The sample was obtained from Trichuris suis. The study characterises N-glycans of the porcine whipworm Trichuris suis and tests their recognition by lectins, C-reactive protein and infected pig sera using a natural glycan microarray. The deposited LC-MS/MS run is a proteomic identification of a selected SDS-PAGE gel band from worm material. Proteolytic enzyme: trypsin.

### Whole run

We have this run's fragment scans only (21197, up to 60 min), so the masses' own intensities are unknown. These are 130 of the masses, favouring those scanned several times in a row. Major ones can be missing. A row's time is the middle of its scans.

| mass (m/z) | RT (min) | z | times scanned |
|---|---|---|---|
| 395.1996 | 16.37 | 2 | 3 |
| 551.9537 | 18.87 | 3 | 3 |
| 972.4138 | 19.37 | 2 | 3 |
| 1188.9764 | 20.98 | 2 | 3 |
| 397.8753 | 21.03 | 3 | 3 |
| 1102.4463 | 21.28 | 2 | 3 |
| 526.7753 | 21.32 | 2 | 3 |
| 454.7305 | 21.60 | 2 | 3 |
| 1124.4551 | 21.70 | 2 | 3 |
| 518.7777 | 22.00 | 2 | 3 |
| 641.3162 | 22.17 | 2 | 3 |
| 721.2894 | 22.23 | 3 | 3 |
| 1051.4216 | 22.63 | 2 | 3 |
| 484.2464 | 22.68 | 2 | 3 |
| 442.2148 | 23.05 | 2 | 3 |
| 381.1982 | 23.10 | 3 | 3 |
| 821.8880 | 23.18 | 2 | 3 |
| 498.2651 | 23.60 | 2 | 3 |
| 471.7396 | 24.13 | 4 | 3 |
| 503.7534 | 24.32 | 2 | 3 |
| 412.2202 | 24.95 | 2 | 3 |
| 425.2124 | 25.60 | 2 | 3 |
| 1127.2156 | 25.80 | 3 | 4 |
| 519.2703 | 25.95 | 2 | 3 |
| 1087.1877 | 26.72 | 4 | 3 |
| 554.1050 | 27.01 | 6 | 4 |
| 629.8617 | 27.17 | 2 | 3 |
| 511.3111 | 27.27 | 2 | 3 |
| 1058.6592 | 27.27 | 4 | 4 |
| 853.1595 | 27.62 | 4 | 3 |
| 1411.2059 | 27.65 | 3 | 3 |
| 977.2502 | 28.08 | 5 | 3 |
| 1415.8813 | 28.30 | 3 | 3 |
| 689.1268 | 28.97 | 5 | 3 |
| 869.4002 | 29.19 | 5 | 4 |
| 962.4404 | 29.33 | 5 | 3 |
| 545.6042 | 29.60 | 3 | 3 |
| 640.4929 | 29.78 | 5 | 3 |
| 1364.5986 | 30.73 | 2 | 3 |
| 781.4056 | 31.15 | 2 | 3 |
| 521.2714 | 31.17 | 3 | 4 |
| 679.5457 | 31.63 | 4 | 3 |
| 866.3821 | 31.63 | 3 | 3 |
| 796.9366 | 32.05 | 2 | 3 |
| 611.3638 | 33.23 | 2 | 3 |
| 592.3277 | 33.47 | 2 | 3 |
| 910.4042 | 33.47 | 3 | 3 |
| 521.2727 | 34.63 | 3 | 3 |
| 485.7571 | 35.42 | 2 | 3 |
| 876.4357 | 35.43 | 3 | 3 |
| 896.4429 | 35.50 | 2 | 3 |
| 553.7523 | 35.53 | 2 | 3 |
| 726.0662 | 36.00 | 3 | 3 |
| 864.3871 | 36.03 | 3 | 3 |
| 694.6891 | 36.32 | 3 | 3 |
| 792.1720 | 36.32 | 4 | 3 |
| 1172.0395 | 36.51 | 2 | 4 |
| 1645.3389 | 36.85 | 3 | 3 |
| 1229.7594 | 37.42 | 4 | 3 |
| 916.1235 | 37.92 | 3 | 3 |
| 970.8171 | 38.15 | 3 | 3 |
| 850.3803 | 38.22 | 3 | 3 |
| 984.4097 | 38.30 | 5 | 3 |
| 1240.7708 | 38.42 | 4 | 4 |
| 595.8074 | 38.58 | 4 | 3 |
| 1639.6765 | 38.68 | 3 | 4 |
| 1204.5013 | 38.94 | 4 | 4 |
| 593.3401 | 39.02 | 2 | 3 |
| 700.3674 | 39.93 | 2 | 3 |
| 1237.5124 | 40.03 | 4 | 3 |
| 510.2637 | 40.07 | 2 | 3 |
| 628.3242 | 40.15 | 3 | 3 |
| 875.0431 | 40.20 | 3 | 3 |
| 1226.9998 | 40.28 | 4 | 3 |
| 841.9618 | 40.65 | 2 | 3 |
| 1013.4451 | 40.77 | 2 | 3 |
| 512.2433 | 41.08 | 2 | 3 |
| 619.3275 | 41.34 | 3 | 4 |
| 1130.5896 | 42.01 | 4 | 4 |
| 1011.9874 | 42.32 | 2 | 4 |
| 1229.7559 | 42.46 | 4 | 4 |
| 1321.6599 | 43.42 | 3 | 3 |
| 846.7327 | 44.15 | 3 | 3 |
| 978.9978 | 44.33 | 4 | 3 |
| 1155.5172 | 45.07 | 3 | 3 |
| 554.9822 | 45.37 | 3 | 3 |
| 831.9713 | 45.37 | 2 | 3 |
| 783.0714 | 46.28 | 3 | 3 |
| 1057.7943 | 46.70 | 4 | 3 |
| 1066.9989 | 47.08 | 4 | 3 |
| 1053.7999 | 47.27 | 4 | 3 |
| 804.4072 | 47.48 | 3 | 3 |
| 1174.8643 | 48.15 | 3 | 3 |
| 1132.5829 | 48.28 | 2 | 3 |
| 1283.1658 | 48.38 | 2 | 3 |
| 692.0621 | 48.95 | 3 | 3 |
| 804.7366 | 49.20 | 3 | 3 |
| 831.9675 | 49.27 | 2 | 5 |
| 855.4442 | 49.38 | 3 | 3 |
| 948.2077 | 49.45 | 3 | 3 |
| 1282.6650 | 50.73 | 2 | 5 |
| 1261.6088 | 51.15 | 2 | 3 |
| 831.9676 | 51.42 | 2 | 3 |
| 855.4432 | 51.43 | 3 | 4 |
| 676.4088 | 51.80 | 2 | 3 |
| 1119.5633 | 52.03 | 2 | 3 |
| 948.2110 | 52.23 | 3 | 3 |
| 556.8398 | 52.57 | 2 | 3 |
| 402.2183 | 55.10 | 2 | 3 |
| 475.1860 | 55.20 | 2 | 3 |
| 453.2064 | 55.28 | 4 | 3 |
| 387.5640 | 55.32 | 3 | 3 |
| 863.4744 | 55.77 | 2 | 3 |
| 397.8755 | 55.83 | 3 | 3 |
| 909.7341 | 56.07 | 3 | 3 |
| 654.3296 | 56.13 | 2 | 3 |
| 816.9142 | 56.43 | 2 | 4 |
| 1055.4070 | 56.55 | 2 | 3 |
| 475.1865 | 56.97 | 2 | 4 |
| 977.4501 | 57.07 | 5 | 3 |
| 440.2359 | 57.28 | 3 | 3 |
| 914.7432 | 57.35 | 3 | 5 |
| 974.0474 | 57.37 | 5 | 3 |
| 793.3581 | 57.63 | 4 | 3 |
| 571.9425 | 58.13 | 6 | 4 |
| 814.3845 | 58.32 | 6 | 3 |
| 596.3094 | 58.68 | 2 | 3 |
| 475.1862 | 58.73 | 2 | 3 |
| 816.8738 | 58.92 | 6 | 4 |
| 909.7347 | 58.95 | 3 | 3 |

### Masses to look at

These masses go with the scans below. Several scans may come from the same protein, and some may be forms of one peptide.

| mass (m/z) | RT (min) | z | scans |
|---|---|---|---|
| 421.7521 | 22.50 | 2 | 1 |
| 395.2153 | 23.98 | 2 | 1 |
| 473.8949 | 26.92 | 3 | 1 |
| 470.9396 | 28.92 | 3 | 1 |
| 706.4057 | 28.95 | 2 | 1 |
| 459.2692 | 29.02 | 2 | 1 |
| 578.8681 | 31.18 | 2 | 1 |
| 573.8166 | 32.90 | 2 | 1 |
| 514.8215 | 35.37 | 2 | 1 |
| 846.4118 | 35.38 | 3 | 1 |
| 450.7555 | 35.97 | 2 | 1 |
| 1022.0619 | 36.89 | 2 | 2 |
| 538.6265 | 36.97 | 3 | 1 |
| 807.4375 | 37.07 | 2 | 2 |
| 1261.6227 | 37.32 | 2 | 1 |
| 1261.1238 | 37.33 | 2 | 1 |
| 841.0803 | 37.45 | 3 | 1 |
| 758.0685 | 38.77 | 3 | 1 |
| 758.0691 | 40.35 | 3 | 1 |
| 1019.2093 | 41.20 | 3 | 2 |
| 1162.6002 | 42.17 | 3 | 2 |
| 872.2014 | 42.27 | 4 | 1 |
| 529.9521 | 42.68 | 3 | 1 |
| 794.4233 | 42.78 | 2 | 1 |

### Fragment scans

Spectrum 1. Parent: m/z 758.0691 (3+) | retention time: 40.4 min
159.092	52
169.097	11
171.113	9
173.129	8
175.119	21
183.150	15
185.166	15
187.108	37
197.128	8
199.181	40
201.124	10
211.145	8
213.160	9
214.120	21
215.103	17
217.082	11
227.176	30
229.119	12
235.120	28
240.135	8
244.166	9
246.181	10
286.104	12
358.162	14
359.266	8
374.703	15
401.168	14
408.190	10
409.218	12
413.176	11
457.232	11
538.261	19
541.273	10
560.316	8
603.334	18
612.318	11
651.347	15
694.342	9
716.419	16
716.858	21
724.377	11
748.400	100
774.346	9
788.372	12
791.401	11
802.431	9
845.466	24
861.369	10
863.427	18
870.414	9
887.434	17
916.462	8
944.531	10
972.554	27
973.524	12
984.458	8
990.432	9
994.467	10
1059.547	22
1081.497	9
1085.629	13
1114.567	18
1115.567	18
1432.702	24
Ions assigned: 214.120 = b2+, 246.181 = y2+, 359.266 = y3+, 603.334 = y5+, 716.419 = y6+, 724.377 = b6+, 845.466 = y7+, 870.414 = b7-NH3+, 887.434 = b7+, 916.462 = y15-NH3++, 944.531 = y8+, 1059.547 = y9+, 1114.567 = b9+, 1115.567 = b9+ isotope
Shortlist: {"VNIPHYYLNVDVEIDEIVK": 0.99}
Further peaks fit a co-eluting peptide: DSTVSFHSFWSMDPIEAYR (3+, m/z 759.01): 175.119 = y1+, 409.218 = y3+, 538.261 = y4+, 651.347 = y5+, 748.400 = y6+, 774.346 = b7+, 861.369 = b8+, 863.427 = y7+, 994.467 = y8+, 1081.497 = y9+

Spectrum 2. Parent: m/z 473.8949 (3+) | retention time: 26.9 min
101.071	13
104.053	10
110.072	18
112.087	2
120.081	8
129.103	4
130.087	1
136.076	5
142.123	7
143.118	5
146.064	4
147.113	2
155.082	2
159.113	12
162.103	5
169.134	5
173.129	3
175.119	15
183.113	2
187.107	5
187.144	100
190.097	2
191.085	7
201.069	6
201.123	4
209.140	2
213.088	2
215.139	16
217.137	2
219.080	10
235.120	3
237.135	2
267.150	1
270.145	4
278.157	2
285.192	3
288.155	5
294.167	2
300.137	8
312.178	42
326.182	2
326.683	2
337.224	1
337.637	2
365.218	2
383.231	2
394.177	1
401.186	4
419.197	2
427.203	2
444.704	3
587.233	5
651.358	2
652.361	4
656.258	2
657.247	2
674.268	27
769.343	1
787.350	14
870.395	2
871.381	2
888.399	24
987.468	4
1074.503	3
Ions assigned: 104.053 = immonium M, 110.072 = immonium H, 112.087 = immonium R-NH3, 159.113 = int SV-CO, 173.129 = int VT-CO, 175.119 = y1+, 183.113 = int VT-H2O, 187.107 = int SV, 187.144 = a2+, 191.085 = int MS-CO, 201.069 = int MS-H2O, 201.123 = int VT, 215.139 = b2+, 219.080 = int MS, 270.145 = int SVT-H2O, 288.155 = int SVT, 294.167 = y2-H2O+, 312.178 = y2+, 337.637 = y5++, 394.177 = y6++, 419.197 = int MSVT, 427.203 = y3+, 444.704 = y7++, 587.233 = y4+, 656.258 = y5-H2O+, 657.247 = y5-NH3+, 674.268 = y5+, 769.343 = y6-H2O+, 787.350 = y6+, 870.395 = y7-H2O+, 871.381 = y7-NH3+, 888.399 = y7+, 987.468 = y8+, 1074.503 = y9+
Shortlist: {"TIMSVTLSC(cam)DHR": 0.99}

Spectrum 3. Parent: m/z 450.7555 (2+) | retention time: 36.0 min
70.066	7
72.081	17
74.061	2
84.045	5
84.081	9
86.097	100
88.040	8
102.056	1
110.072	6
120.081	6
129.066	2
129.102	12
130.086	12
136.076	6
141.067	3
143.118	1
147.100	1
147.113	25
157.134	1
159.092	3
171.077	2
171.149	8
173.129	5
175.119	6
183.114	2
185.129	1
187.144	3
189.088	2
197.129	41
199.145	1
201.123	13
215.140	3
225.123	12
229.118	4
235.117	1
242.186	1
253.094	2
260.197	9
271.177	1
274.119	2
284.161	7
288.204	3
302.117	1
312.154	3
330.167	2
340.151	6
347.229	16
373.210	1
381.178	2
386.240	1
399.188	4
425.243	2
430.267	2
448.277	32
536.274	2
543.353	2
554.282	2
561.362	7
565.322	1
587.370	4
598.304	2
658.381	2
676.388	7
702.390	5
Ions assigned: 74.061 = immonium T, 84.045 = a1+, 84.081 = immonium K-NH3, 86.097 = immonium L/I, 88.040 = immonium D, 129.102 = y1-H2O+, 130.086 = y1-NH3+, 147.113 = y1+, 171.077 = int TS-H2O, 173.129 = int SI-CO, 183.114 = int SI-H2O, 187.144 = int LT-CO, 189.088 = int TS, 197.129 = a2+, 201.123 = int SI, 215.140 = int LT, 225.123 = b2+, 229.118 = int LD, 242.186 = y2-H2O+, 260.197 = y2+, 312.154 = a3+, 330.167 = int DLT, 340.151 = b3+, 347.229 = y3+, 430.267 = y4-H2O+, 448.277 = y4+, 536.274 = b5-H2O+, 543.353 = y5-H2O+, 554.282 = b5+, 561.362 = y5+, 658.381 = y6-H2O+, 676.388 = y6+
Shortlist: {"(pyro)-QLDLTSIK": 0.99}

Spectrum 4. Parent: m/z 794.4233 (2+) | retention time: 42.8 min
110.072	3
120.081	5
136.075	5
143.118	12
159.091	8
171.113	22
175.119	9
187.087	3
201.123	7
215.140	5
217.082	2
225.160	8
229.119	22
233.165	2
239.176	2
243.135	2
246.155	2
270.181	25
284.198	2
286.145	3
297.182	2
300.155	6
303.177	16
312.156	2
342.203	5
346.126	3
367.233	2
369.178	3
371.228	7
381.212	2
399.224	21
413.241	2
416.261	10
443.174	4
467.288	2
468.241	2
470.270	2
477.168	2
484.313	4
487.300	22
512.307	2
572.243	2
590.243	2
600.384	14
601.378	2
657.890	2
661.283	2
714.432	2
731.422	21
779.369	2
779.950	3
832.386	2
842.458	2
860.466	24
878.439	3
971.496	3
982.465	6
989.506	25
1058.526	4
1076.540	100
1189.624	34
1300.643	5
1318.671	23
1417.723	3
Ions assigned: 143.118 = a2+, 171.113 = b2+, 175.119 = y1+, 201.123 = int IS, 215.140 = int EI-CO, 217.082 = int SE, 229.119 = int VE, 243.135 = int EI, 246.155 = y2+, 270.181 = b3+, 303.177 = y3+, 342.203 = int LVE, 346.126 = int SEE, 371.228 = a4+, 381.212 = b4-H2O+, 399.224 = b4+, 416.261 = y4+, 470.270 = y5-NH3+, 477.168 = int SEEM, 484.313 = a5+, 487.300 = y5+, 512.307 = b5+, 600.384 = y6+, 731.422 = y7+, 842.458 = y8-H2O+, 860.466 = y8+, 971.496 = y9-H2O+, 989.506 = y9+, 1058.526 = y10-H2O+, 1076.540 = y10+, 1189.624 = y11+, 1318.671 = y12+, 1417.723 = y13+
Shortlist: {"GLVEISEEMIALGAR": 0.99}

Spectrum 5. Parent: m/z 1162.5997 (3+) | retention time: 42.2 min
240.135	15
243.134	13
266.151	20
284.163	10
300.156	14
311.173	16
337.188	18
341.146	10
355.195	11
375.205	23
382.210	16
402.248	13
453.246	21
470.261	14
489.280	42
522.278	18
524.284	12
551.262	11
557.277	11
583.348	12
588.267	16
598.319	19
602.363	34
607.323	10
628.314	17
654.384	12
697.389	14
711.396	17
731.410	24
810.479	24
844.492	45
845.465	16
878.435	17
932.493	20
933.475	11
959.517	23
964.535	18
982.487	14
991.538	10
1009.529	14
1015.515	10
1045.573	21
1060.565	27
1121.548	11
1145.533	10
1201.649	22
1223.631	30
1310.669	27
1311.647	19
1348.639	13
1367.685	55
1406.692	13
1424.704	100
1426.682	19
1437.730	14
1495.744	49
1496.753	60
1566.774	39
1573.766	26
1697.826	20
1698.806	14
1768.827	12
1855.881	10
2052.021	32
Ions assigned: 240.135 = int APA, 243.134 = int LE, 266.151 = int PVS-H2O, 284.163 = int PVS, 300.156 = int ADL, 311.173 = int APAA, 382.210 = int PAAAA, 402.248 = y3+, 453.246 = int PAAAAA, 470.261 = b5+, 489.280 = y4+, 522.278 = y9-NH3++, 557.277 = int PVSAMA, 583.348 = b6+, 602.363 = y5+, 654.384 = b7+, 711.396 = b8+, 731.410 = y6+, 810.479 = b9+, 844.492 = y7+, 959.517 = y8+, 1060.565 = y9+, 1223.631 = y10+, 1310.669 = y11+, 1367.685 = y12+, 1406.692 = y13-H2O+, 1424.704 = y13+, 1495.744 = y14+, 1496.753 = y14+ isotope, 1566.774 = y15+, 1697.826 = y16+, 1855.881 = y18+, 2052.021 = y20+
Shortlist: {"IVAADLAGVTAPAAAAAPVSAMAAGGSYTDLEISNIR": 0.99}

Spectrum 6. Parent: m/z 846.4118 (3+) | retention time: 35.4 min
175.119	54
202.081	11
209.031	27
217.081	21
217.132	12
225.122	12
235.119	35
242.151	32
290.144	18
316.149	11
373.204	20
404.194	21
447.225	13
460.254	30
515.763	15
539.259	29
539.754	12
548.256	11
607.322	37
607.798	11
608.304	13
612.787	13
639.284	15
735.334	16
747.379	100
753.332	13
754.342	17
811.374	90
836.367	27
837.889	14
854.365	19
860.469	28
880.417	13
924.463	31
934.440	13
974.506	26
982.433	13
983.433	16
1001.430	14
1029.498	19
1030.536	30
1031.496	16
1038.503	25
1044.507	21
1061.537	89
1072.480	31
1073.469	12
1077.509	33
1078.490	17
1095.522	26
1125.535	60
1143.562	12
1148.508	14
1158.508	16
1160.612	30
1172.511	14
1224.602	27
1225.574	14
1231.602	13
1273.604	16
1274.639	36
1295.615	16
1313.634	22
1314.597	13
Ions assigned: 175.119 = y1+, 202.081 = int SN, 225.122 = b2-NH3+, 235.119 = int PH, 242.151 = b2+, 290.144 = y2+, 460.254 = y4+, 539.259 = b10-H2O++, 539.754 = b10-NH3++, 548.256 = b10++, 607.322 = y5+, 612.787 = b11-H2O++, 639.284 = int PHEFQ, 735.334 = b6-NH3+, 747.379 = y7-CH4SO+, 754.342 = y6+, 811.374 = y7+, 860.469 = y8-CH4SO+, 880.417 = b7+, 924.463 = y8+, 974.506 = y9-CH4SO+, 1031.496 = y19++, 1038.503 = y9+, 1061.537 = y10-CH4SO+, 1077.509 = b10-H2O+, 1078.490 = b10-NH3+, 1095.522 = b10+, 1125.535 = y10+, 1160.612 = y11-CH4SO+, 1224.602 = y11+, 1225.574 = b11-NH3+, 1295.615 = b12-H2O+, 1313.634 = b12+
Shortlist: {"LQPHEFQGGTFAVSNLGM(ox)FGIDR": 0.99}

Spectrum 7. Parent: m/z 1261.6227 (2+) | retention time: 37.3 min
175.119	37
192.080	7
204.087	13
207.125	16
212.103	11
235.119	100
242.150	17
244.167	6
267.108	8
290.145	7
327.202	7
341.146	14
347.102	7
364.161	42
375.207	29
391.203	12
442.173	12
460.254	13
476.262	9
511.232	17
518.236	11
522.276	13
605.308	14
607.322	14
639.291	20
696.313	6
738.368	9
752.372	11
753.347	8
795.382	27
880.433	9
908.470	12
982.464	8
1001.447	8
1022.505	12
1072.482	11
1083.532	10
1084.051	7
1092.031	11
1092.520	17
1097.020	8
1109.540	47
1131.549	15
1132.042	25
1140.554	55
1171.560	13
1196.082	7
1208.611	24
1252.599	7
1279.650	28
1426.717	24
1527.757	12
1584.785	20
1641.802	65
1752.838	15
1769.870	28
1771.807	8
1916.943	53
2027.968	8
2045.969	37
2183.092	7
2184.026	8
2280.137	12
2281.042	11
Ions assigned: 175.119 = y1+, 207.125 = int PH-CO, 235.119 = int PH, 242.150 = b2+, 267.108 = int HE, 290.145 = y2+, 364.161 = int PHE, 460.254 = y4+, 476.262 = b4+, 511.232 = int PHEF, 605.308 = b5+, 607.322 = y5+, 639.291 = int PHEFQ, 696.313 = int PHEFQG, 738.368 = y6+, 752.372 = b6+, 795.382 = y7+, 880.433 = b7+, 908.470 = y8+, 1022.505 = y9+, 1092.031 = y20++, 1092.520 = y10-NH3+, 1109.540 = y10+, 1131.549 = y21-H2O++, 1132.042 = y21-NH3++, 1140.554 = y21++, 1196.082 = y22-NH3++, 1208.611 = y11+, 1252.599 = precursor-NH3++, 1279.650 = y12+, 1426.717 = y13+, 1527.757 = y14+, 1584.785 = y15+, 1641.802 = y16+, 1752.838 = y17-NH3+, 1769.870 = y17+, 1916.943 = y18+, 2027.968 = y19-H2O+, 2045.969 = y19+
Shortlist: {"LQPHEFQGGTFAVSNLGMFGIDR via the M+1 peak": 0.99}

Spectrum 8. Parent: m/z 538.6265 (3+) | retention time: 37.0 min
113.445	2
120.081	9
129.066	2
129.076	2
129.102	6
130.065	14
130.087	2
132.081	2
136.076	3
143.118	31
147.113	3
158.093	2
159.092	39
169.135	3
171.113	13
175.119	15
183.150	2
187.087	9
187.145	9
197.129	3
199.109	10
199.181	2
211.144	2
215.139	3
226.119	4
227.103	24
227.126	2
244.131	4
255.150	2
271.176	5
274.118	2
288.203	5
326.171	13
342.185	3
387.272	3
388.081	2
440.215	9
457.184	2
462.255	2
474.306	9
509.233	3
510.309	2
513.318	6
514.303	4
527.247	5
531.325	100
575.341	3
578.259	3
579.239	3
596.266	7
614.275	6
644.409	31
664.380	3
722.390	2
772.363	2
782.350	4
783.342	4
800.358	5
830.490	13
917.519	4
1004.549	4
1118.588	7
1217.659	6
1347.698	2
Ions assigned: 143.118 = a2+, 158.093 = y1-NH3+, 159.092 = immonium W, 169.135 = int VP-CO, 171.113 = b2+, 175.119 = y1+, 197.129 = int VP, 199.109 = int PE-CO, 226.119 = int GSV-H2O, 227.103 = int PE, 244.131 = int GSV, 271.176 = y2-NH3+, 274.118 = int SW, 288.203 = y2+, 326.171 = int VPE, 387.272 = y3+, 440.215 = int PEVN, 474.306 = y4+, 513.318 = y5-H2O+, 514.303 = y5-NH3+, 527.247 = int PEVNS, 531.325 = y5+, 614.275 = int PEVNSS, 644.409 = y6+, 722.390 = y13++, 830.490 = y7+, 917.519 = y8+, 1004.549 = y9+, 1118.588 = y10+, 1217.659 = y11+
Shortlist: {"AVPEVNSSWLGSVIR": 0.99}

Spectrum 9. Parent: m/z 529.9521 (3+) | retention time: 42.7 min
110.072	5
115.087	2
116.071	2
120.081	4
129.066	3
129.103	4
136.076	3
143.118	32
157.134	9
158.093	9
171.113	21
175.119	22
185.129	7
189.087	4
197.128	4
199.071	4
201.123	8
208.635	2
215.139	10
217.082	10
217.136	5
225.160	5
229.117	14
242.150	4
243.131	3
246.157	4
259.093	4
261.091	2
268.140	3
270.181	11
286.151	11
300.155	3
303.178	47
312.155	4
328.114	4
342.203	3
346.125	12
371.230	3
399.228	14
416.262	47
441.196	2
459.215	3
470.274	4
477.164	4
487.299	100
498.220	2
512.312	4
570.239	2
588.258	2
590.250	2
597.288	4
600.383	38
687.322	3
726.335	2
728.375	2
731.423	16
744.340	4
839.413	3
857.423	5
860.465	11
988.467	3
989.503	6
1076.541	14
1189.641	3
The same neutral mass as scan 4, in a different charge state and at about the same time. The peaks in common include that scan's y3+, y4+, y5+, y6+, y7+, y8+, y9+ and y10+.
Ions assigned: 129.066 = int GA, 143.118 = a2+, 157.134 = int IA-CO, 158.093 = y1-NH3+, 171.113 = b2+, 175.119 = y1+, 185.129 = int IA, 189.087 = int SE-CO, 199.071 = int SE-H2O, 201.123 = int IS, 208.635 = y4++, 217.082 = int SE, 229.117 = int VE, 242.150 = int ALG, 246.157 = y2+, 259.093 = int EE, 261.091 = int EM, 270.181 = b3+, 286.151 = y3-NH3+, 303.178 = y3+, 328.114 = int SEE-H2O, 342.203 = int LVE, 346.125 = int SEE, 371.230 = a4+, 399.228 = b4+, 416.262 = y4+, 470.274 = y5-NH3+, 477.164 = int SEEM, 487.299 = y5+, 512.312 = b5+, 600.383 = y6+, 731.423 = y7+, 839.413 = b8-H2O+, 857.423 = b8+, 860.465 = y8+, 988.467 = b9+, 989.503 = y9+, 1076.541 = y10+
Shortlist: {"GLVEISEEMIALGAR": 0.99}

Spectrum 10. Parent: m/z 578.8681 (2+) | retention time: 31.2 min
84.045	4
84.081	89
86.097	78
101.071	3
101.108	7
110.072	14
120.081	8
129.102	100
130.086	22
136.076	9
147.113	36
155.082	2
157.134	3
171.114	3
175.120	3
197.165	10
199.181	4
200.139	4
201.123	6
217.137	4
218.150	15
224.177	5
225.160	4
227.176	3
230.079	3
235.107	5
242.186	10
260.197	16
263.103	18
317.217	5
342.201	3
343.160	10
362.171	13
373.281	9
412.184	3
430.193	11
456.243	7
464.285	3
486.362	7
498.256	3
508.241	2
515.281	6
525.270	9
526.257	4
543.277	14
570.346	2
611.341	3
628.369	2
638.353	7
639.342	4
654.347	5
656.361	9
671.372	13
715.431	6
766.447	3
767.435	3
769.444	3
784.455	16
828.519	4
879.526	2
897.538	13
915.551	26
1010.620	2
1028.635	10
Ions assigned: 84.081 = immonium K-NH3, 86.097 = immonium L/I, 101.108 = a1+, 129.102 = y1-H2O+, 130.086 = y1-NH3+, 147.113 = y1+, 199.181 = int II-CO, 201.123 = int LS, 224.177 = b2-H2O+, 225.160 = b2-NH3+, 227.176 = int II, 230.079 = int ND, 242.186 = b2+, 260.197 = y2+, 342.201 = int DII, 343.160 = int LND, 373.281 = y3+, 430.193 = int SLND, 456.243 = int LNDI, 486.362 = y4+, 654.347 = b6-NH3+, 671.372 = b6+, 715.431 = y6+, 766.447 = b7-H2O+, 767.435 = b7-NH3+, 784.455 = b7+, 828.519 = y7+, 879.526 = b8-H2O+, 897.538 = b8+, 915.551 = y8+, 1010.620 = b9+, 1028.635 = y9+
Shortlist: {"KLSLNDIIIK": 0.99}

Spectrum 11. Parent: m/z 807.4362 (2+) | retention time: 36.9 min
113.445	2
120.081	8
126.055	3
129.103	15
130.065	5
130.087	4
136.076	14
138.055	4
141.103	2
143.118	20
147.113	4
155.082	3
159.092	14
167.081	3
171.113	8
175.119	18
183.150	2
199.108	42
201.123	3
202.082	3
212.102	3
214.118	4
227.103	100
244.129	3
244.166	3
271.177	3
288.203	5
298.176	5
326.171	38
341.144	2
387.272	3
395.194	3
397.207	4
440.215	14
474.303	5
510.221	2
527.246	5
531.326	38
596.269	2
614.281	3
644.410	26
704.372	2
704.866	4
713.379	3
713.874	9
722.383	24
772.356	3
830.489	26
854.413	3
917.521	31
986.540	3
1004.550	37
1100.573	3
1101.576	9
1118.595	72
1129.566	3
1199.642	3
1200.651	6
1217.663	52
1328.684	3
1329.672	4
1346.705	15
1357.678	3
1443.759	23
The same neutral mass as scan 8, at another charge and at about the same time. Recurring here: scan 8's y5+, y6+, y7+, y8+, y9+, y10+, y11+ and y13++.
Ions assigned: 143.118 = a2+, 159.092 = immonium W, 171.113 = b2+, 175.119 = y1+, 199.108 = int PE-CO, 202.082 = int NS, 214.118 = int VN, 227.103 = int PE, 244.129 = int GSV, 271.177 = y2-NH3+, 288.203 = y2+, 326.171 = int VPE, 387.272 = y3+, 397.207 = b4+, 440.215 = int PEVN, 474.303 = y4+, 527.246 = int PEVNS, 531.326 = y5+, 614.281 = int PEVNSS, 644.410 = y6+, 713.379 = y13-H2O++, 713.874 = y13-NH3++, 722.383 = y13++, 830.489 = y7+, 917.521 = y8+, 986.540 = y9-H2O+, 1004.550 = y9+, 1101.576 = y10-NH3+, 1118.595 = y10+, 1217.663 = y11+, 1328.684 = y12-H2O+, 1329.672 = y12-NH3+, 1346.705 = y12+, 1443.759 = y13+
Shortlist: {"AVPEVNSSWLGSVIR": 0.99}

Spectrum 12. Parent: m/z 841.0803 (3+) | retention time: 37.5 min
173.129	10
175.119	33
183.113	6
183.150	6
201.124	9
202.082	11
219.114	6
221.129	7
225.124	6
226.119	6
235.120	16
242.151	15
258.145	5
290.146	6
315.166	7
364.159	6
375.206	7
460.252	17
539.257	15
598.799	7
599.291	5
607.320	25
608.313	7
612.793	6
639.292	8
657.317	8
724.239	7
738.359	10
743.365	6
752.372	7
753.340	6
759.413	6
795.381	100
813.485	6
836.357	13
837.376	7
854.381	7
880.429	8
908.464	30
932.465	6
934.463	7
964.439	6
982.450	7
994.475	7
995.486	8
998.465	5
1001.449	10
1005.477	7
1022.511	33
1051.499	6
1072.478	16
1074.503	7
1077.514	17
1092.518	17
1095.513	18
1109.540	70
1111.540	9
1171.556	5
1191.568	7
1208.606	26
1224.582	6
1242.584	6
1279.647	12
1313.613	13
Against scan 6, this peptide measures about 15.99 Da lighter. Shared peaks include that scan's b2+, b7+, b10+, b12+, y1+, y2+, y4+ and y5+. Moved by the same mass: scan 6's y6+ to 738.359, y7+ to 795.381, y8+ to 908.464, y9+ to 1022.511, y10+ to 1109.540.
Ions assigned: 175.119 = y1+, 202.082 = int SN, 219.114 = int FA, 225.124 = b2-NH3+, 226.119 = int QP, 235.120 = int PH, 242.151 = b2+, 258.145 = int AVS, 290.146 = y2+, 315.166 = int SNL, 364.159 = int PHE, 460.252 = y4+, 539.257 = b10-H2O++, 607.320 = y5+, 612.793 = b11-H2O++, 639.292 = int PHEFQ, 657.317 = b12++, 738.359 = y6+, 752.372 = b6+, 795.381 = y7+, 880.429 = b7+, 908.464 = y8+, 994.475 = b9+, 995.486 = b9+ isotope, 1005.477 = y9-NH3+, 1022.511 = y9+, 1051.499 = b20-NH3++, 1077.514 = b10-H2O+, 1092.518 = y10-NH3+, 1095.513 = b10+, 1109.540 = y10+, 1208.606 = y11+, 1224.582 = b11-H2O+, 1242.584 = b11+, 1279.647 = y12+, 1313.613 = b12+
Shortlist: {"LQPHEFQGGTFAVSNLGMFGIDR": 0.99}

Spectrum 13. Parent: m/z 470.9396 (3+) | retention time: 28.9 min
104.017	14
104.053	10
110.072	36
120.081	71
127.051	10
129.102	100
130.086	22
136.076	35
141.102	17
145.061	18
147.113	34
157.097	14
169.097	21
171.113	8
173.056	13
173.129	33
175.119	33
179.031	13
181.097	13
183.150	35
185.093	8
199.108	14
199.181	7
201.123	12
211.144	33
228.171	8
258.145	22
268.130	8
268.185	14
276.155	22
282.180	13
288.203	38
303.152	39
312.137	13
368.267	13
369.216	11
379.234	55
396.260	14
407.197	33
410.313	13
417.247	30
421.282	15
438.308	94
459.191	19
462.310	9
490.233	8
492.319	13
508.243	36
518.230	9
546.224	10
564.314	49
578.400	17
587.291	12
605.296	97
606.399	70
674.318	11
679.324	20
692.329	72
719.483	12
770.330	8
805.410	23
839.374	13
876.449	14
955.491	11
Ions assigned: 104.053 = immonium M, 129.102 = y1-H2O+, 130.086 = y1-NH3+, 141.102 = int PA-CO, 147.113 = y1+, 157.097 = int SP-CO, 169.097 = int PA, 171.113 = int PT-CO, 173.129 = int LS-CO, 181.097 = int PT-H2O, 185.093 = int SP, 199.108 = int PT, 201.123 = int LS, 211.144 = b2-NH3+, 228.171 = b2+, 258.145 = y2-H2O+, 268.185 = b5++, 276.155 = y2+, 282.180 = int LPA, 303.152 = y5++, 369.216 = int PALS, 379.234 = int PLPA, 407.197 = y3+, 410.313 = a4+, 421.282 = b4-NH3+, 438.308 = b4+, 459.191 = int PTME, 490.233 = y4-H2O+, 492.319 = int PLPAL, 508.243 = y4+, 578.400 = a6+, 587.291 = y5-H2O+, 605.296 = y5+, 606.399 = b6+, 674.318 = y6-H2O+, 692.329 = y6+, 719.483 = b7+, 805.410 = y7+, 876.449 = y8+, 955.491 = y9-H2O+
Shortlist: {"KVPLPALSPTMEK": 0.99}

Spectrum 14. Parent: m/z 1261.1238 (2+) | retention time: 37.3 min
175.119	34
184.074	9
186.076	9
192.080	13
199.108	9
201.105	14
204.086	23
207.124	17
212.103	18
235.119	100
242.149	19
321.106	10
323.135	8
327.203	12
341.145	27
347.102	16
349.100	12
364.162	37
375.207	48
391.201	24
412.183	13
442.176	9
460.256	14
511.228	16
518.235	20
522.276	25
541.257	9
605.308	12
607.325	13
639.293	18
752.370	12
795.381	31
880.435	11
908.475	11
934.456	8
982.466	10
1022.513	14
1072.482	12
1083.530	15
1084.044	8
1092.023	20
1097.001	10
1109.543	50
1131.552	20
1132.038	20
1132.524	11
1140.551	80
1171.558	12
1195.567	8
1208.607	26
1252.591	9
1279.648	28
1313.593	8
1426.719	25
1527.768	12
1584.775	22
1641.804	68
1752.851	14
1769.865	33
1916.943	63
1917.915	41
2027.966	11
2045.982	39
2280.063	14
The same neutral mass as scan 12, in a different charge state and at about the same time. Shared peaks include that scan's y4+, y5+, y7+, y8+, y9+, y10+, y11+ and y12+.
Ions assigned: 175.119 = y1+, 207.124 = int PH-CO, 235.119 = int PH, 242.149 = b2+, 364.162 = int PHE, 460.256 = y4+, 511.228 = int PHEF, 605.308 = b5+, 607.325 = y5+, 639.293 = int PHEFQ, 752.370 = b6+, 795.381 = y7+, 880.435 = b7+, 908.475 = y8+, 1022.513 = y9+, 1092.023 = y20++, 1109.543 = y10+, 1131.552 = y21-H2O++, 1132.038 = y21-NH3++, 1140.551 = y21++, 1195.567 = y22-H2O++, 1208.607 = y11+, 1252.591 = precursor-NH3++, 1279.648 = y12+, 1426.719 = y13+, 1527.768 = y14+, 1584.775 = y15+, 1641.804 = y16+, 1752.851 = y17-NH3+, 1769.865 = y17+, 1916.943 = y18+, 2027.966 = y19-H2O+, 2045.982 = y19+, 2280.063 = y21+
Shortlist: {"LQPHEFQGGTFAVSNLGMFGIDR": 0.99}

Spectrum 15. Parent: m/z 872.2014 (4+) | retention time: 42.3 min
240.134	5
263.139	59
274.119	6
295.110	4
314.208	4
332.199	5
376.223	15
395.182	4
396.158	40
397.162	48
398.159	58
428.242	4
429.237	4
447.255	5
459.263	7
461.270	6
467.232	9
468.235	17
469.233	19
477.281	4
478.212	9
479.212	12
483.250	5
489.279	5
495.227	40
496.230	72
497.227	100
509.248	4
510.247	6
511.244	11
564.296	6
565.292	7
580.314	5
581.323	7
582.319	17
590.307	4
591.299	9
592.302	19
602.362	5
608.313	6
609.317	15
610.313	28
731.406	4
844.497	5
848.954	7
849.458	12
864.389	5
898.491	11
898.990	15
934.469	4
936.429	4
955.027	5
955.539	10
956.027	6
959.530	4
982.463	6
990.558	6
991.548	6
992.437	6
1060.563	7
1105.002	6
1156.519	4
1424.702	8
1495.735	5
Same neutral mass as scan 5, in a different charge state and at about the same time. Recurring here: that scan's y4+, y5+, y6+, y7+, y9+, y13+ and y14+.
Ions assigned: 489.279 = y4+, 602.362 = y5+, 731.406 = y6+, 844.497 = y7+, 1060.563 = y9+, 1424.702 = y13+, 1495.735 = y14+
Shortlist: {"IVAADLAGVTAPAAAAAPVSAMAAGGSYTDLEISNIR": 0.60}

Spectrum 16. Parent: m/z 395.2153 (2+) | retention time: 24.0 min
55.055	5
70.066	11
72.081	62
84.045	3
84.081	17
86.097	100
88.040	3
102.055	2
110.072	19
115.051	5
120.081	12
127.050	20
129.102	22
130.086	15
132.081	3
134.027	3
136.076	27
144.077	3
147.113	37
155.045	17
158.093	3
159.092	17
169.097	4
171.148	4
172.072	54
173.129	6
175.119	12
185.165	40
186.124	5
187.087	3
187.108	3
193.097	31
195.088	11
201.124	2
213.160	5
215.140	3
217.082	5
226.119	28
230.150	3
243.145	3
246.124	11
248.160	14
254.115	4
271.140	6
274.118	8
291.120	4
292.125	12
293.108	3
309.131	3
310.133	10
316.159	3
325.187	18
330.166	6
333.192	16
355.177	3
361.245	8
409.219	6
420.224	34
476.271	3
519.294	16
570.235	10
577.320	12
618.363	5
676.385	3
Ions assigned: 72.081 = immonium V, 84.081 = immonium K-NH3, 129.102 = y1-H2O+, 130.086 = y1-NH3+, 144.077 = a2+, 147.113 = y1+, 155.045 = b2-NH3+, 159.092 = immonium W, 172.072 = b2+, 243.145 = a3+, 254.115 = b3-NH3+, 271.140 = b3+, 333.192 = y2+, 420.224 = y3+, 519.294 = y4+, 618.363 = y5+
Shortlist: {"GNVVSWK": 0.99}

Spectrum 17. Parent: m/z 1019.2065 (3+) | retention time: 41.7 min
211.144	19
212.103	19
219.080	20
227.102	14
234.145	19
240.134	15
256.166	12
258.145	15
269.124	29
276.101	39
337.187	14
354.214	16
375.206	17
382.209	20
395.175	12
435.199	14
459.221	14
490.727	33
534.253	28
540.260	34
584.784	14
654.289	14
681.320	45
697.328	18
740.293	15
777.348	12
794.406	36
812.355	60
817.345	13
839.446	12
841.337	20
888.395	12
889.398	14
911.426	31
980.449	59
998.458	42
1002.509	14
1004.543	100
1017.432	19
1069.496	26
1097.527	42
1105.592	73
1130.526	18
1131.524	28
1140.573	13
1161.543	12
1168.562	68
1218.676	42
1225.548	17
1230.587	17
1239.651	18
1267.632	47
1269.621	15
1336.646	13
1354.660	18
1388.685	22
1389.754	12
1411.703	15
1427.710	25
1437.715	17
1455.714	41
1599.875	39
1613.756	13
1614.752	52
Ions assigned: 211.144 = int PI, 212.103 = int PN, 234.145 = y2+, 240.134 = int SVA-H2O, 258.145 = int SVA, 269.124 = int PNG, 375.206 = int IFN, 382.209 = int PNGL, 435.199 = b3+, 490.727 = b8-H2O++, 534.253 = y5+, 540.260 = b9-H2O++, 584.784 = b10++, 681.320 = y6+, 697.328 = b5+, 794.406 = y7+, 812.355 = b6+, 911.426 = b7+, 980.449 = b8-H2O+, 998.458 = b8+, 1004.543 = y9+, 1097.527 = b9+, 1105.592 = y10+, 1140.573 = a10+, 1168.562 = b10+, 1218.676 = y11+, 1267.632 = b11+, 1336.646 = b12-H2O+, 1354.660 = b12+, 1427.710 = a13+, 1455.714 = b13+, 1599.875 = y15+
Shortlist: {"RYDYVDVSVAVSTPNGLITPIIFNADSK via the M+1 peak": 0.95}

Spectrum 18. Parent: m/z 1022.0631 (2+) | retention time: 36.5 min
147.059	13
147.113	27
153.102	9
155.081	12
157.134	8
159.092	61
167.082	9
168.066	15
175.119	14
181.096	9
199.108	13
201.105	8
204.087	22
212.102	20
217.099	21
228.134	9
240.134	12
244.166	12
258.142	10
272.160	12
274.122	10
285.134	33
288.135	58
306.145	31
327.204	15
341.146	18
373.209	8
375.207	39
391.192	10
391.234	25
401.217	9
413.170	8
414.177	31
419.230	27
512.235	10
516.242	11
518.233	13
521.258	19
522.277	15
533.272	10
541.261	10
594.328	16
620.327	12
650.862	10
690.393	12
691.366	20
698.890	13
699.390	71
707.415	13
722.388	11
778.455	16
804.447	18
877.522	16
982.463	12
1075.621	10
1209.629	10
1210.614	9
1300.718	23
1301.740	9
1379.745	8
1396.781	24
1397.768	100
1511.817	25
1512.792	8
Ions assigned: 147.113 = y1+, 212.102 = int NP, 217.099 = b2-H2O+, 228.134 = int IN, 272.160 = int SAI, 288.135 = b3-H2O+, 306.145 = b3+, 391.234 = a4+, 401.217 = b4-H2O+, 419.230 = b4+, 521.258 = y5+, 594.328 = int PPQSAI, 620.327 = y6+, 650.862 = y13++, 691.366 = y7+, 699.390 = y14++, 804.447 = y8+, 1300.718 = y13+, 1379.745 = y14-H2O+, 1397.768 = y14+, 1511.817 = y15+
Shortlist: {"FSAIINPPQSAILAVGTSQ(deam)K": 0.95}

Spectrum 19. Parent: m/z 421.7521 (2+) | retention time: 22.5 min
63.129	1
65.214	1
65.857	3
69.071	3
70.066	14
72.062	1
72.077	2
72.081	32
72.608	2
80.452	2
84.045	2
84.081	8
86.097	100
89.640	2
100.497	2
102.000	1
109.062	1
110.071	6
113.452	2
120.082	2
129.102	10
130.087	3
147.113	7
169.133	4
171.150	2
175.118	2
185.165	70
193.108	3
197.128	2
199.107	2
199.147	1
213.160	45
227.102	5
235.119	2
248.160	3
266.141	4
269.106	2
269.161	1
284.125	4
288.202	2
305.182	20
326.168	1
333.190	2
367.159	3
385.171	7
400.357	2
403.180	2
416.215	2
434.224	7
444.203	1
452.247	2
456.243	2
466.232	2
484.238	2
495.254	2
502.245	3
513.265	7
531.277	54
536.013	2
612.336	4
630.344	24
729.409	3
Ions assigned: 70.066 = immonium P, 72.081 = immonium V, 84.045 = immonium E-H2O, 84.081 = immonium K-NH3, 86.097 = immonium L/I, 129.102 = y1-H2O+, 130.087 = y1-NH3+, 147.113 = y1+, 169.133 = int VP-CO, 185.165 = a2+, 197.128 = int VP, 199.107 = int PE-CO, 213.160 = b2+, 227.102 = int PE, 248.160 = y2+, 266.141 = y5++, 284.125 = int PEG, 305.182 = y3+, 326.168 = int VPE, 385.171 = int PEGT, 416.215 = y4-H2O+, 434.224 = y4+, 513.265 = y5-H2O+, 531.277 = y5+, 612.336 = y6-H2O+, 630.344 = y6+, 729.409 = y7+
Shortlist: {"IVVPEGTK": 0.99}

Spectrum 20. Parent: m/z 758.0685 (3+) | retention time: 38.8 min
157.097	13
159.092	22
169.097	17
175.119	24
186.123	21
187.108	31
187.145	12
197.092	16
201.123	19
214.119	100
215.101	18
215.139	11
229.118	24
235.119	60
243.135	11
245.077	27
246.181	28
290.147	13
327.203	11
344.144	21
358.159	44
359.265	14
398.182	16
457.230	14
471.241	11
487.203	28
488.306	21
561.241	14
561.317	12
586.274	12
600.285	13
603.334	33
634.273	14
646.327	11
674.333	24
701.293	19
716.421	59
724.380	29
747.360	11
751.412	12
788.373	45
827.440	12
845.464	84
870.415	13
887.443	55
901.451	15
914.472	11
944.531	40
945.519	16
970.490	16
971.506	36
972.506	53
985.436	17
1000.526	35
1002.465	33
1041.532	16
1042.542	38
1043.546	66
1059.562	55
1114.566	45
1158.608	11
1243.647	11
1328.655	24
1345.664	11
Same precursor as scan 1, but 2 min earlier. Shared peaks include scan 1's b9+, y2+, y3+, y5+, y6+, y7+, y8+ and y9+.
Ions assigned: 186.123 = a2+, 187.108 = int VD-CO, 197.092 = b2-NH3+, 201.123 = int VE-CO, 214.119 = b2+, 215.101 = int VD, 215.139 = int EI-CO, 229.118 = int VE, 235.119 = int PH, 243.135 = int EI, 245.077 = int DE, 246.181 = y2+, 327.203 = b3+, 344.144 = int DVE, 358.159 = int EID, 359.265 = y3+, 398.182 = int PHY, 457.230 = int DVEI, 487.203 = int EIDE, 488.306 = y4+, 561.317 = b5+, 603.334 = y5+, 674.333 = int PHYYL, 716.421 = y6+, 724.380 = b6+, 788.373 = int PHYYLN, 845.464 = y7+, 870.415 = b7-NH3+, 887.443 = b7+, 944.531 = y8+, 1000.526 = b8+, 1042.542 = y9-NH3+, 1059.562 = y9+, 1114.566 = b9+, 1328.655 = b11+
Shortlist: {"VNIPHYYLNVDVEIDEIVK": 0.99}

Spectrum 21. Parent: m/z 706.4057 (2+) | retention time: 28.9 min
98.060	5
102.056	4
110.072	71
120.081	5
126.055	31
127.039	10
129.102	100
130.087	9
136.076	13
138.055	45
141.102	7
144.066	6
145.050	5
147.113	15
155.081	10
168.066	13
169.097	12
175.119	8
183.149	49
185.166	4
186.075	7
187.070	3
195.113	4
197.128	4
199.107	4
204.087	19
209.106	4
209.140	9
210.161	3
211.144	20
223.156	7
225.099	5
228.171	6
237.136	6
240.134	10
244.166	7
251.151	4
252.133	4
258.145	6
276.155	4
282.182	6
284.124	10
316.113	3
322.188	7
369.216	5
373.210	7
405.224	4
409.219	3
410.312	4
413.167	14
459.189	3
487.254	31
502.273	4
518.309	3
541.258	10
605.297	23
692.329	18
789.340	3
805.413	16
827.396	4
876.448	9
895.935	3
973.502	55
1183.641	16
Ions assigned: 102.056 = immonium E, 129.102 = y1-H2O+, 130.087 = y1-NH3+, 147.113 = y1+, 210.161 = b2-H2O+, 211.144 = b2-NH3+, 228.171 = b2+, 258.145 = y2-H2O+, 276.155 = y2+, 282.182 = int LPA, 369.216 = int PALS, 459.189 = int PTME, 487.254 = y9++, 605.297 = y5+, 692.329 = y6+, 805.413 = y7+, 876.448 = y8+, 973.502 = y9+, 1183.641 = y11+
Shortlist: {"KVPLPALSPTMEK via the M+1 peak": 0.99}

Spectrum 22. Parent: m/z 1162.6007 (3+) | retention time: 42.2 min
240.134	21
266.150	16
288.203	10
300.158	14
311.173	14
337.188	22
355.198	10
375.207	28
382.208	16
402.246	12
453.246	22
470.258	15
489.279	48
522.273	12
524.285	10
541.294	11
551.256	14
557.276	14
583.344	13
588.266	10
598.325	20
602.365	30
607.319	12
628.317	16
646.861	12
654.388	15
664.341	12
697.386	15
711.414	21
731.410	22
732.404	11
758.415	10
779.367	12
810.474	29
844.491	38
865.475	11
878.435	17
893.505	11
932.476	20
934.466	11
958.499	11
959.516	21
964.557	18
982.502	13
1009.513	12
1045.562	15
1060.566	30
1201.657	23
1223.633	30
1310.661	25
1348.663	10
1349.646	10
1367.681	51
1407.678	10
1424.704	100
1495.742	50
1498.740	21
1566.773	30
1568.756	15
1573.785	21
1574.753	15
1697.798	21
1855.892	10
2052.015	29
The same precursor as scan 5 and at about the same time. Shared peaks include that scan's y10+, y11+, y12+, y13+, y14+, y15+, y18+ and y20+.
Ions assigned: 240.134 = int APA, 288.203 = y2+, 300.158 = int ADL, 311.173 = int APAA, 355.198 = int APVS, 382.208 = int PAAAA, 402.246 = y3+, 453.246 = int PAAAAA, 470.258 = b5+, 489.279 = y4+, 522.273 = y9-NH3++, 557.276 = int PVSAMA, 583.344 = b6+, 602.365 = y5+, 654.388 = b7+, 711.414 = b8+, 731.410 = y6+, 810.474 = b9+, 844.491 = y7+, 893.505 = b10-H2O+, 959.516 = y8+, 964.557 = b11-H2O+, 1060.566 = y9+, 1223.633 = y10+, 1310.661 = y11+, 1367.681 = y12+, 1407.678 = y13-NH3+, 1424.704 = y13+, 1495.742 = y14+, 1566.773 = y15+, 1855.892 = y18+, 2052.015 = y20+
Shortlist: {"IVAADLAGVTAPAAAAAPVSAMAAGGSYTDLEISNIR": 0.99}

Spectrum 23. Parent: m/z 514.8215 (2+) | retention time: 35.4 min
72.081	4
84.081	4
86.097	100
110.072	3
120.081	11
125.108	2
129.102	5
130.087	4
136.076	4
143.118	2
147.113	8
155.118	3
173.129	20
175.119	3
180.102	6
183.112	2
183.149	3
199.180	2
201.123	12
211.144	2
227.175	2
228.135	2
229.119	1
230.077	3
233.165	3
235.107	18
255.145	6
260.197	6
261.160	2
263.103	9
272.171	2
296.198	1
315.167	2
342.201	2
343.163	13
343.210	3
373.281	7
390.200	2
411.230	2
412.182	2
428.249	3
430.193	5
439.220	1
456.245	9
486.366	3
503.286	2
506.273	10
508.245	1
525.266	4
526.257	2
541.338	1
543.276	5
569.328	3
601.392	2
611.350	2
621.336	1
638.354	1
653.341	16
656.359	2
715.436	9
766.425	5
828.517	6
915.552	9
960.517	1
Compared with scan 10, this peptide measures about 128.09 Da lighter. The peaks in common include that scan's y1+, y2+, y3+, y4+, y6+, y7+ and y8+. Shifted by that mass: that scan's b6+ to 543.276 (b5+ here), b7+ to 656.359 (b6+ here).
Ions assigned: 84.081 = immonium K-NH3, 86.097 = immonium L/I, 129.102 = y1-H2O+, 130.087 = y1-NH3+, 147.113 = y1+, 173.129 = a2+, 183.112 = b2-H2O+, 199.180 = int II-CO, 201.123 = b2+, 227.175 = int II, 228.135 = int LN, 229.119 = int DI, 230.077 = int ND, 260.197 = y2+, 296.198 = b3-H2O+, 315.167 = int SLN, 342.201 = int DII, 343.163 = int LND, 373.281 = y3+, 428.249 = b4+, 430.193 = int SLND, 456.245 = int LNDI, 486.366 = y4+, 525.266 = b5-H2O+, 543.276 = b5+, 601.392 = y5+, 638.354 = b6-H2O+, 656.359 = b6+, 715.436 = y6+, 828.517 = y7+, 915.552 = y8+
Shortlist: {"LSLNDIIIK": 0.99}

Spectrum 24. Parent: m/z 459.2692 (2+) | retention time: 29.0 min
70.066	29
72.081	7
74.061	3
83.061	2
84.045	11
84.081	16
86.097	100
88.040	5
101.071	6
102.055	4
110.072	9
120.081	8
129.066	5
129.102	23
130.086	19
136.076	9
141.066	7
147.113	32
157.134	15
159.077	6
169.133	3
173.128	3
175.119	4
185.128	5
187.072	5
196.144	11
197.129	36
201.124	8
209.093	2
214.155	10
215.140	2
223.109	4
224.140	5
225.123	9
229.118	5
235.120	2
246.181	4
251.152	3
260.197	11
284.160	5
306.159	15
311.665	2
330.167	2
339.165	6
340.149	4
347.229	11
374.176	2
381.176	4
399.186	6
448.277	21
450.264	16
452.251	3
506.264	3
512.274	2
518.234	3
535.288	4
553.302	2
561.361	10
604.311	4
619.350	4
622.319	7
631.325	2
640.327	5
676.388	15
Relative to scan 3, the neutral mass is about 17.03 Da heavier. Shared peaks include scan 3's y1+, y2+, y3+, y4+, y5+ and y6+.
Ions assigned: 74.061 = immonium T, 84.045 = immonium Q-NH3, 84.081 = immonium K-NH3, 86.097 = immonium L/I, 88.040 = immonium D, 101.071 = a1+, 129.102 = y1-H2O+, 130.086 = y1-NH3+, 147.113 = y1+, 173.128 = int SI-CO, 197.129 = int LT-H2O, 201.124 = int SI, 214.155 = a2+, 215.140 = int LT, 224.140 = b2-H2O+, 225.123 = b2-NH3+, 229.118 = int LD, 260.197 = y2+, 330.167 = int DLT, 339.165 = b3-H2O+, 340.149 = b3-NH3+, 347.229 = y3+, 448.277 = y4+, 450.264 = precursor-H2O++, 452.251 = b4-H2O+, 553.302 = b5-H2O+, 561.361 = y5+, 640.327 = b6-H2O+, 676.388 = y6+
Shortlist: {"QLDLTSIK": 0.99}

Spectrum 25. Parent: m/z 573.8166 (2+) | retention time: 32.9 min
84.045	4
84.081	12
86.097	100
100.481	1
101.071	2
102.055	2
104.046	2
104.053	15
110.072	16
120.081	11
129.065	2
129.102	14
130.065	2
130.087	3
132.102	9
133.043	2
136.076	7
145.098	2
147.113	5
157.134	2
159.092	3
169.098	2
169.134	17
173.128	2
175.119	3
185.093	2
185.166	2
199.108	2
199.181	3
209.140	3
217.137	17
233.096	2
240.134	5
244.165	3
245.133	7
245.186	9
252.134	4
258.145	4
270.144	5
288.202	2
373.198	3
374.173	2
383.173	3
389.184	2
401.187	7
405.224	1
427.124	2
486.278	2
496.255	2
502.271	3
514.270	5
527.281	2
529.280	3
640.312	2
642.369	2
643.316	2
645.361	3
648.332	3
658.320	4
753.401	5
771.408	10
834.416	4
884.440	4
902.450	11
Ions assigned: 84.045 = immonium E-H2O, 84.081 = immonium K-NH3, 86.097 = immonium L/I, 102.055 = immonium E, 104.053 = immonium M, 132.102 = y1+, 169.098 = int PA, 217.137 = a2+, 233.096 = int TM, 240.134 = int EK-H2O, 245.133 = b2+, 245.186 = y2+, 252.134 = int PAT-H2O, 258.145 = int EK, 270.144 = int PAT, 374.173 = b3+, 389.184 = int MEK, 401.187 = int PATM, 502.271 = b4+, 514.270 = int PATML, 645.361 = y6+, 753.401 = b7-H2O+, 771.408 = b7+, 884.440 = b8-H2O+, 902.450 = b8+
Shortlist: {"LMEKPATMLL": 0.99}

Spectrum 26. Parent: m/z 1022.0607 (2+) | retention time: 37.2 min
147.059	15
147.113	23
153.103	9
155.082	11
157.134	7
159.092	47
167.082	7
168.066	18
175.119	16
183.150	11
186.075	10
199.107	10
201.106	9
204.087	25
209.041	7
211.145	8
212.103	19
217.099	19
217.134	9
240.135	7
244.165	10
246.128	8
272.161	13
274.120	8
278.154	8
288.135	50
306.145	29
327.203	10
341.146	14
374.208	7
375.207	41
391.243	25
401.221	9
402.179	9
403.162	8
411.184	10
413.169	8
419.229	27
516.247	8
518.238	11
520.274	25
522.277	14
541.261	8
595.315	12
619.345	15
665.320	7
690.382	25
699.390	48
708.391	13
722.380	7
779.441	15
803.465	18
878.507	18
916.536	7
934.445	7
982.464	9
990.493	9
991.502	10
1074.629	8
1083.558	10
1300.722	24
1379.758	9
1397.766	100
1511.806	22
The same precursor as scan 18. A modification may sit on another residue here, which would move the fragments between the two sites. Shared peaks include scan 18's b3+, b4+, y1+, y13+, y14+, y14++ and y15+.
Ions assigned: 147.113 = y1+, 212.103 = int NP, 217.099 = b2-H2O+, 272.161 = int SAI, 278.154 = a3+, 288.135 = b3-H2O+, 306.145 = b3+, 401.221 = b4-H2O+, 419.229 = b4+, 520.274 = y5+, 595.315 = int PPQ(deam)SAI, 619.345 = y6+, 690.382 = y7+, 699.390 = y14++, 803.465 = y8+, 916.536 = y9+, 1074.629 = y11+, 1300.722 = y13+, 1379.758 = y14-H2O+, 1397.766 = y14+, 1511.806 = y15+
Shortlist: {"FSAIINPPQ(deam)SAILAVGTSQK": 0.95}

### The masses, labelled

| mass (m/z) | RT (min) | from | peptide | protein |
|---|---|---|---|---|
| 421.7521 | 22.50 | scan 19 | IVVPEGTK | Acetyltransferase component of pyruvate dehydrogenase complex (A0A085LV41) |
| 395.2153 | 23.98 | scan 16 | GNVVSWK | Acetyltransferase component of pyruvate dehydrogenase complex (A0A085LV41) |
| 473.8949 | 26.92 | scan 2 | TIMSVTLSC(cam)DHR | Acetyltransferase component of pyruvate dehydrogenase complex (A0A085LV41) |
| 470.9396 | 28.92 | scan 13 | KVPLPALSPTMEK | Acetyltransferase component of pyruvate dehydrogenase complex (A0A085LV41) |
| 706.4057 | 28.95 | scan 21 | KVPLPALSPTMEK via the M+1 peak | Acetyltransferase component of pyruvate dehydrogenase complex (A0A085LV41) |
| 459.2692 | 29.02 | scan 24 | QLDLTSIK | Acetyltransferase component of pyruvate dehydrogenase complex (A0A085LV41) |
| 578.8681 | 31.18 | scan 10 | KLSLNDIIIK | Acetyltransferase component of pyruvate dehydrogenase complex (A0A085LV41) |
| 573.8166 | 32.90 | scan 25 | LMEKPATMLL | Acetyltransferase component of pyruvate dehydrogenase complex (A0A085LV41) |
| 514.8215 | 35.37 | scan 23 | LSLNDIIIK | Acetyltransferase component of pyruvate dehydrogenase complex (A0A085LV41) |
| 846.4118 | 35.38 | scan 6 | LQPHEFQGGTFAVSNLGM(ox)FGIDR | Acetyltransferase component of pyruvate dehydrogenase complex (A0A085LV41) |
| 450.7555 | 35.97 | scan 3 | (pyro)-QLDLTSIK | Acetyltransferase component of pyruvate dehydrogenase complex (A0A085LV41) |
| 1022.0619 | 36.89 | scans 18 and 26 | FSAIINPPQ(deam)SAILAVGTSQK | Acetyltransferase component of pyruvate dehydrogenase complex (A0A085LV41) |
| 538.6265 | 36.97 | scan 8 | AVPEVNSSWLGSVIR | Acetyltransferase component of pyruvate dehydrogenase complex (A0A085LV41) |
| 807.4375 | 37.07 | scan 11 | AVPEVNSSWLGSVIR | Acetyltransferase component of pyruvate dehydrogenase complex (A0A085LV41) |
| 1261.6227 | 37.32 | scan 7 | LQPHEFQGGTFAVSNLGMFGIDR via the M+1 peak | Acetyltransferase component of pyruvate dehydrogenase complex (A0A085LV41) |
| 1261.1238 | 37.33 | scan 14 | LQPHEFQGGTFAVSNLGMFGIDR | Acetyltransferase component of pyruvate dehydrogenase complex (A0A085LV41) |
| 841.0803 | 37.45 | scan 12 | LQPHEFQGGTFAVSNLGMFGIDR | Acetyltransferase component of pyruvate dehydrogenase complex (A0A085LV41) |
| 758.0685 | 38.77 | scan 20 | VNIPHYYLNVDVEIDEIVK | Acetyltransferase component of pyruvate dehydrogenase complex (A0A085LV41) |
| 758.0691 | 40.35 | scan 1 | VNIPHYYLNVDVEIDEIVK | Acetyltransferase component of pyruvate dehydrogenase complex (A0A085LV41) |
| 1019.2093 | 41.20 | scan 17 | RYDYVDVSVAVSTPNGLITPIIFNADSK via the M+1 peak | Acetyltransferase component of pyruvate dehydrogenase complex (A0A085LV41) |
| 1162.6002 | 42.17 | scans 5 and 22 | IVAADLAGVTAPAAAAAPVSAMAAGGSYTDLEISNIR | Acetyltransferase component of pyruvate dehydrogenase complex (A0A085LV41) |
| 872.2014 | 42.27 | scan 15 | IVAADLAGVTAPAAAAAPVSAMAAGGSYTDLEISNIR (uncertain) | Acetyltransferase component of pyruvate dehydrogenase complex (A0A085LV41), if the peptide is right |
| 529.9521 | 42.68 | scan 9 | GLVEISEEMIALGAR | Acetyltransferase component of pyruvate dehydrogenase complex (A0A085LV41) |
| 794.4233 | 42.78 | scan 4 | GLVEISEEMIALGAR | Acetyltransferase component of pyruvate dehydrogenase complex (A0A085LV41) |

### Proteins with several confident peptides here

- Scans 1, 2, 3, 4, 5, 6, 7, 8, 9, 10, 11, 12, 13, 14, 16, 17, 18, 19, 20, 21, 22, 23, 24, 25 and 26: 15 peptides of Acetyltransferase component of pyruvate dehydrogenase complex (M513_10321, A0A085LV41). These scans cover residues 79-98, 134-141, 237-244, 252-288, 300-318, 333-342, 350-407, 413-455, 469-480 and 497-506 of its 506 residues. Scan 15 may belong here too.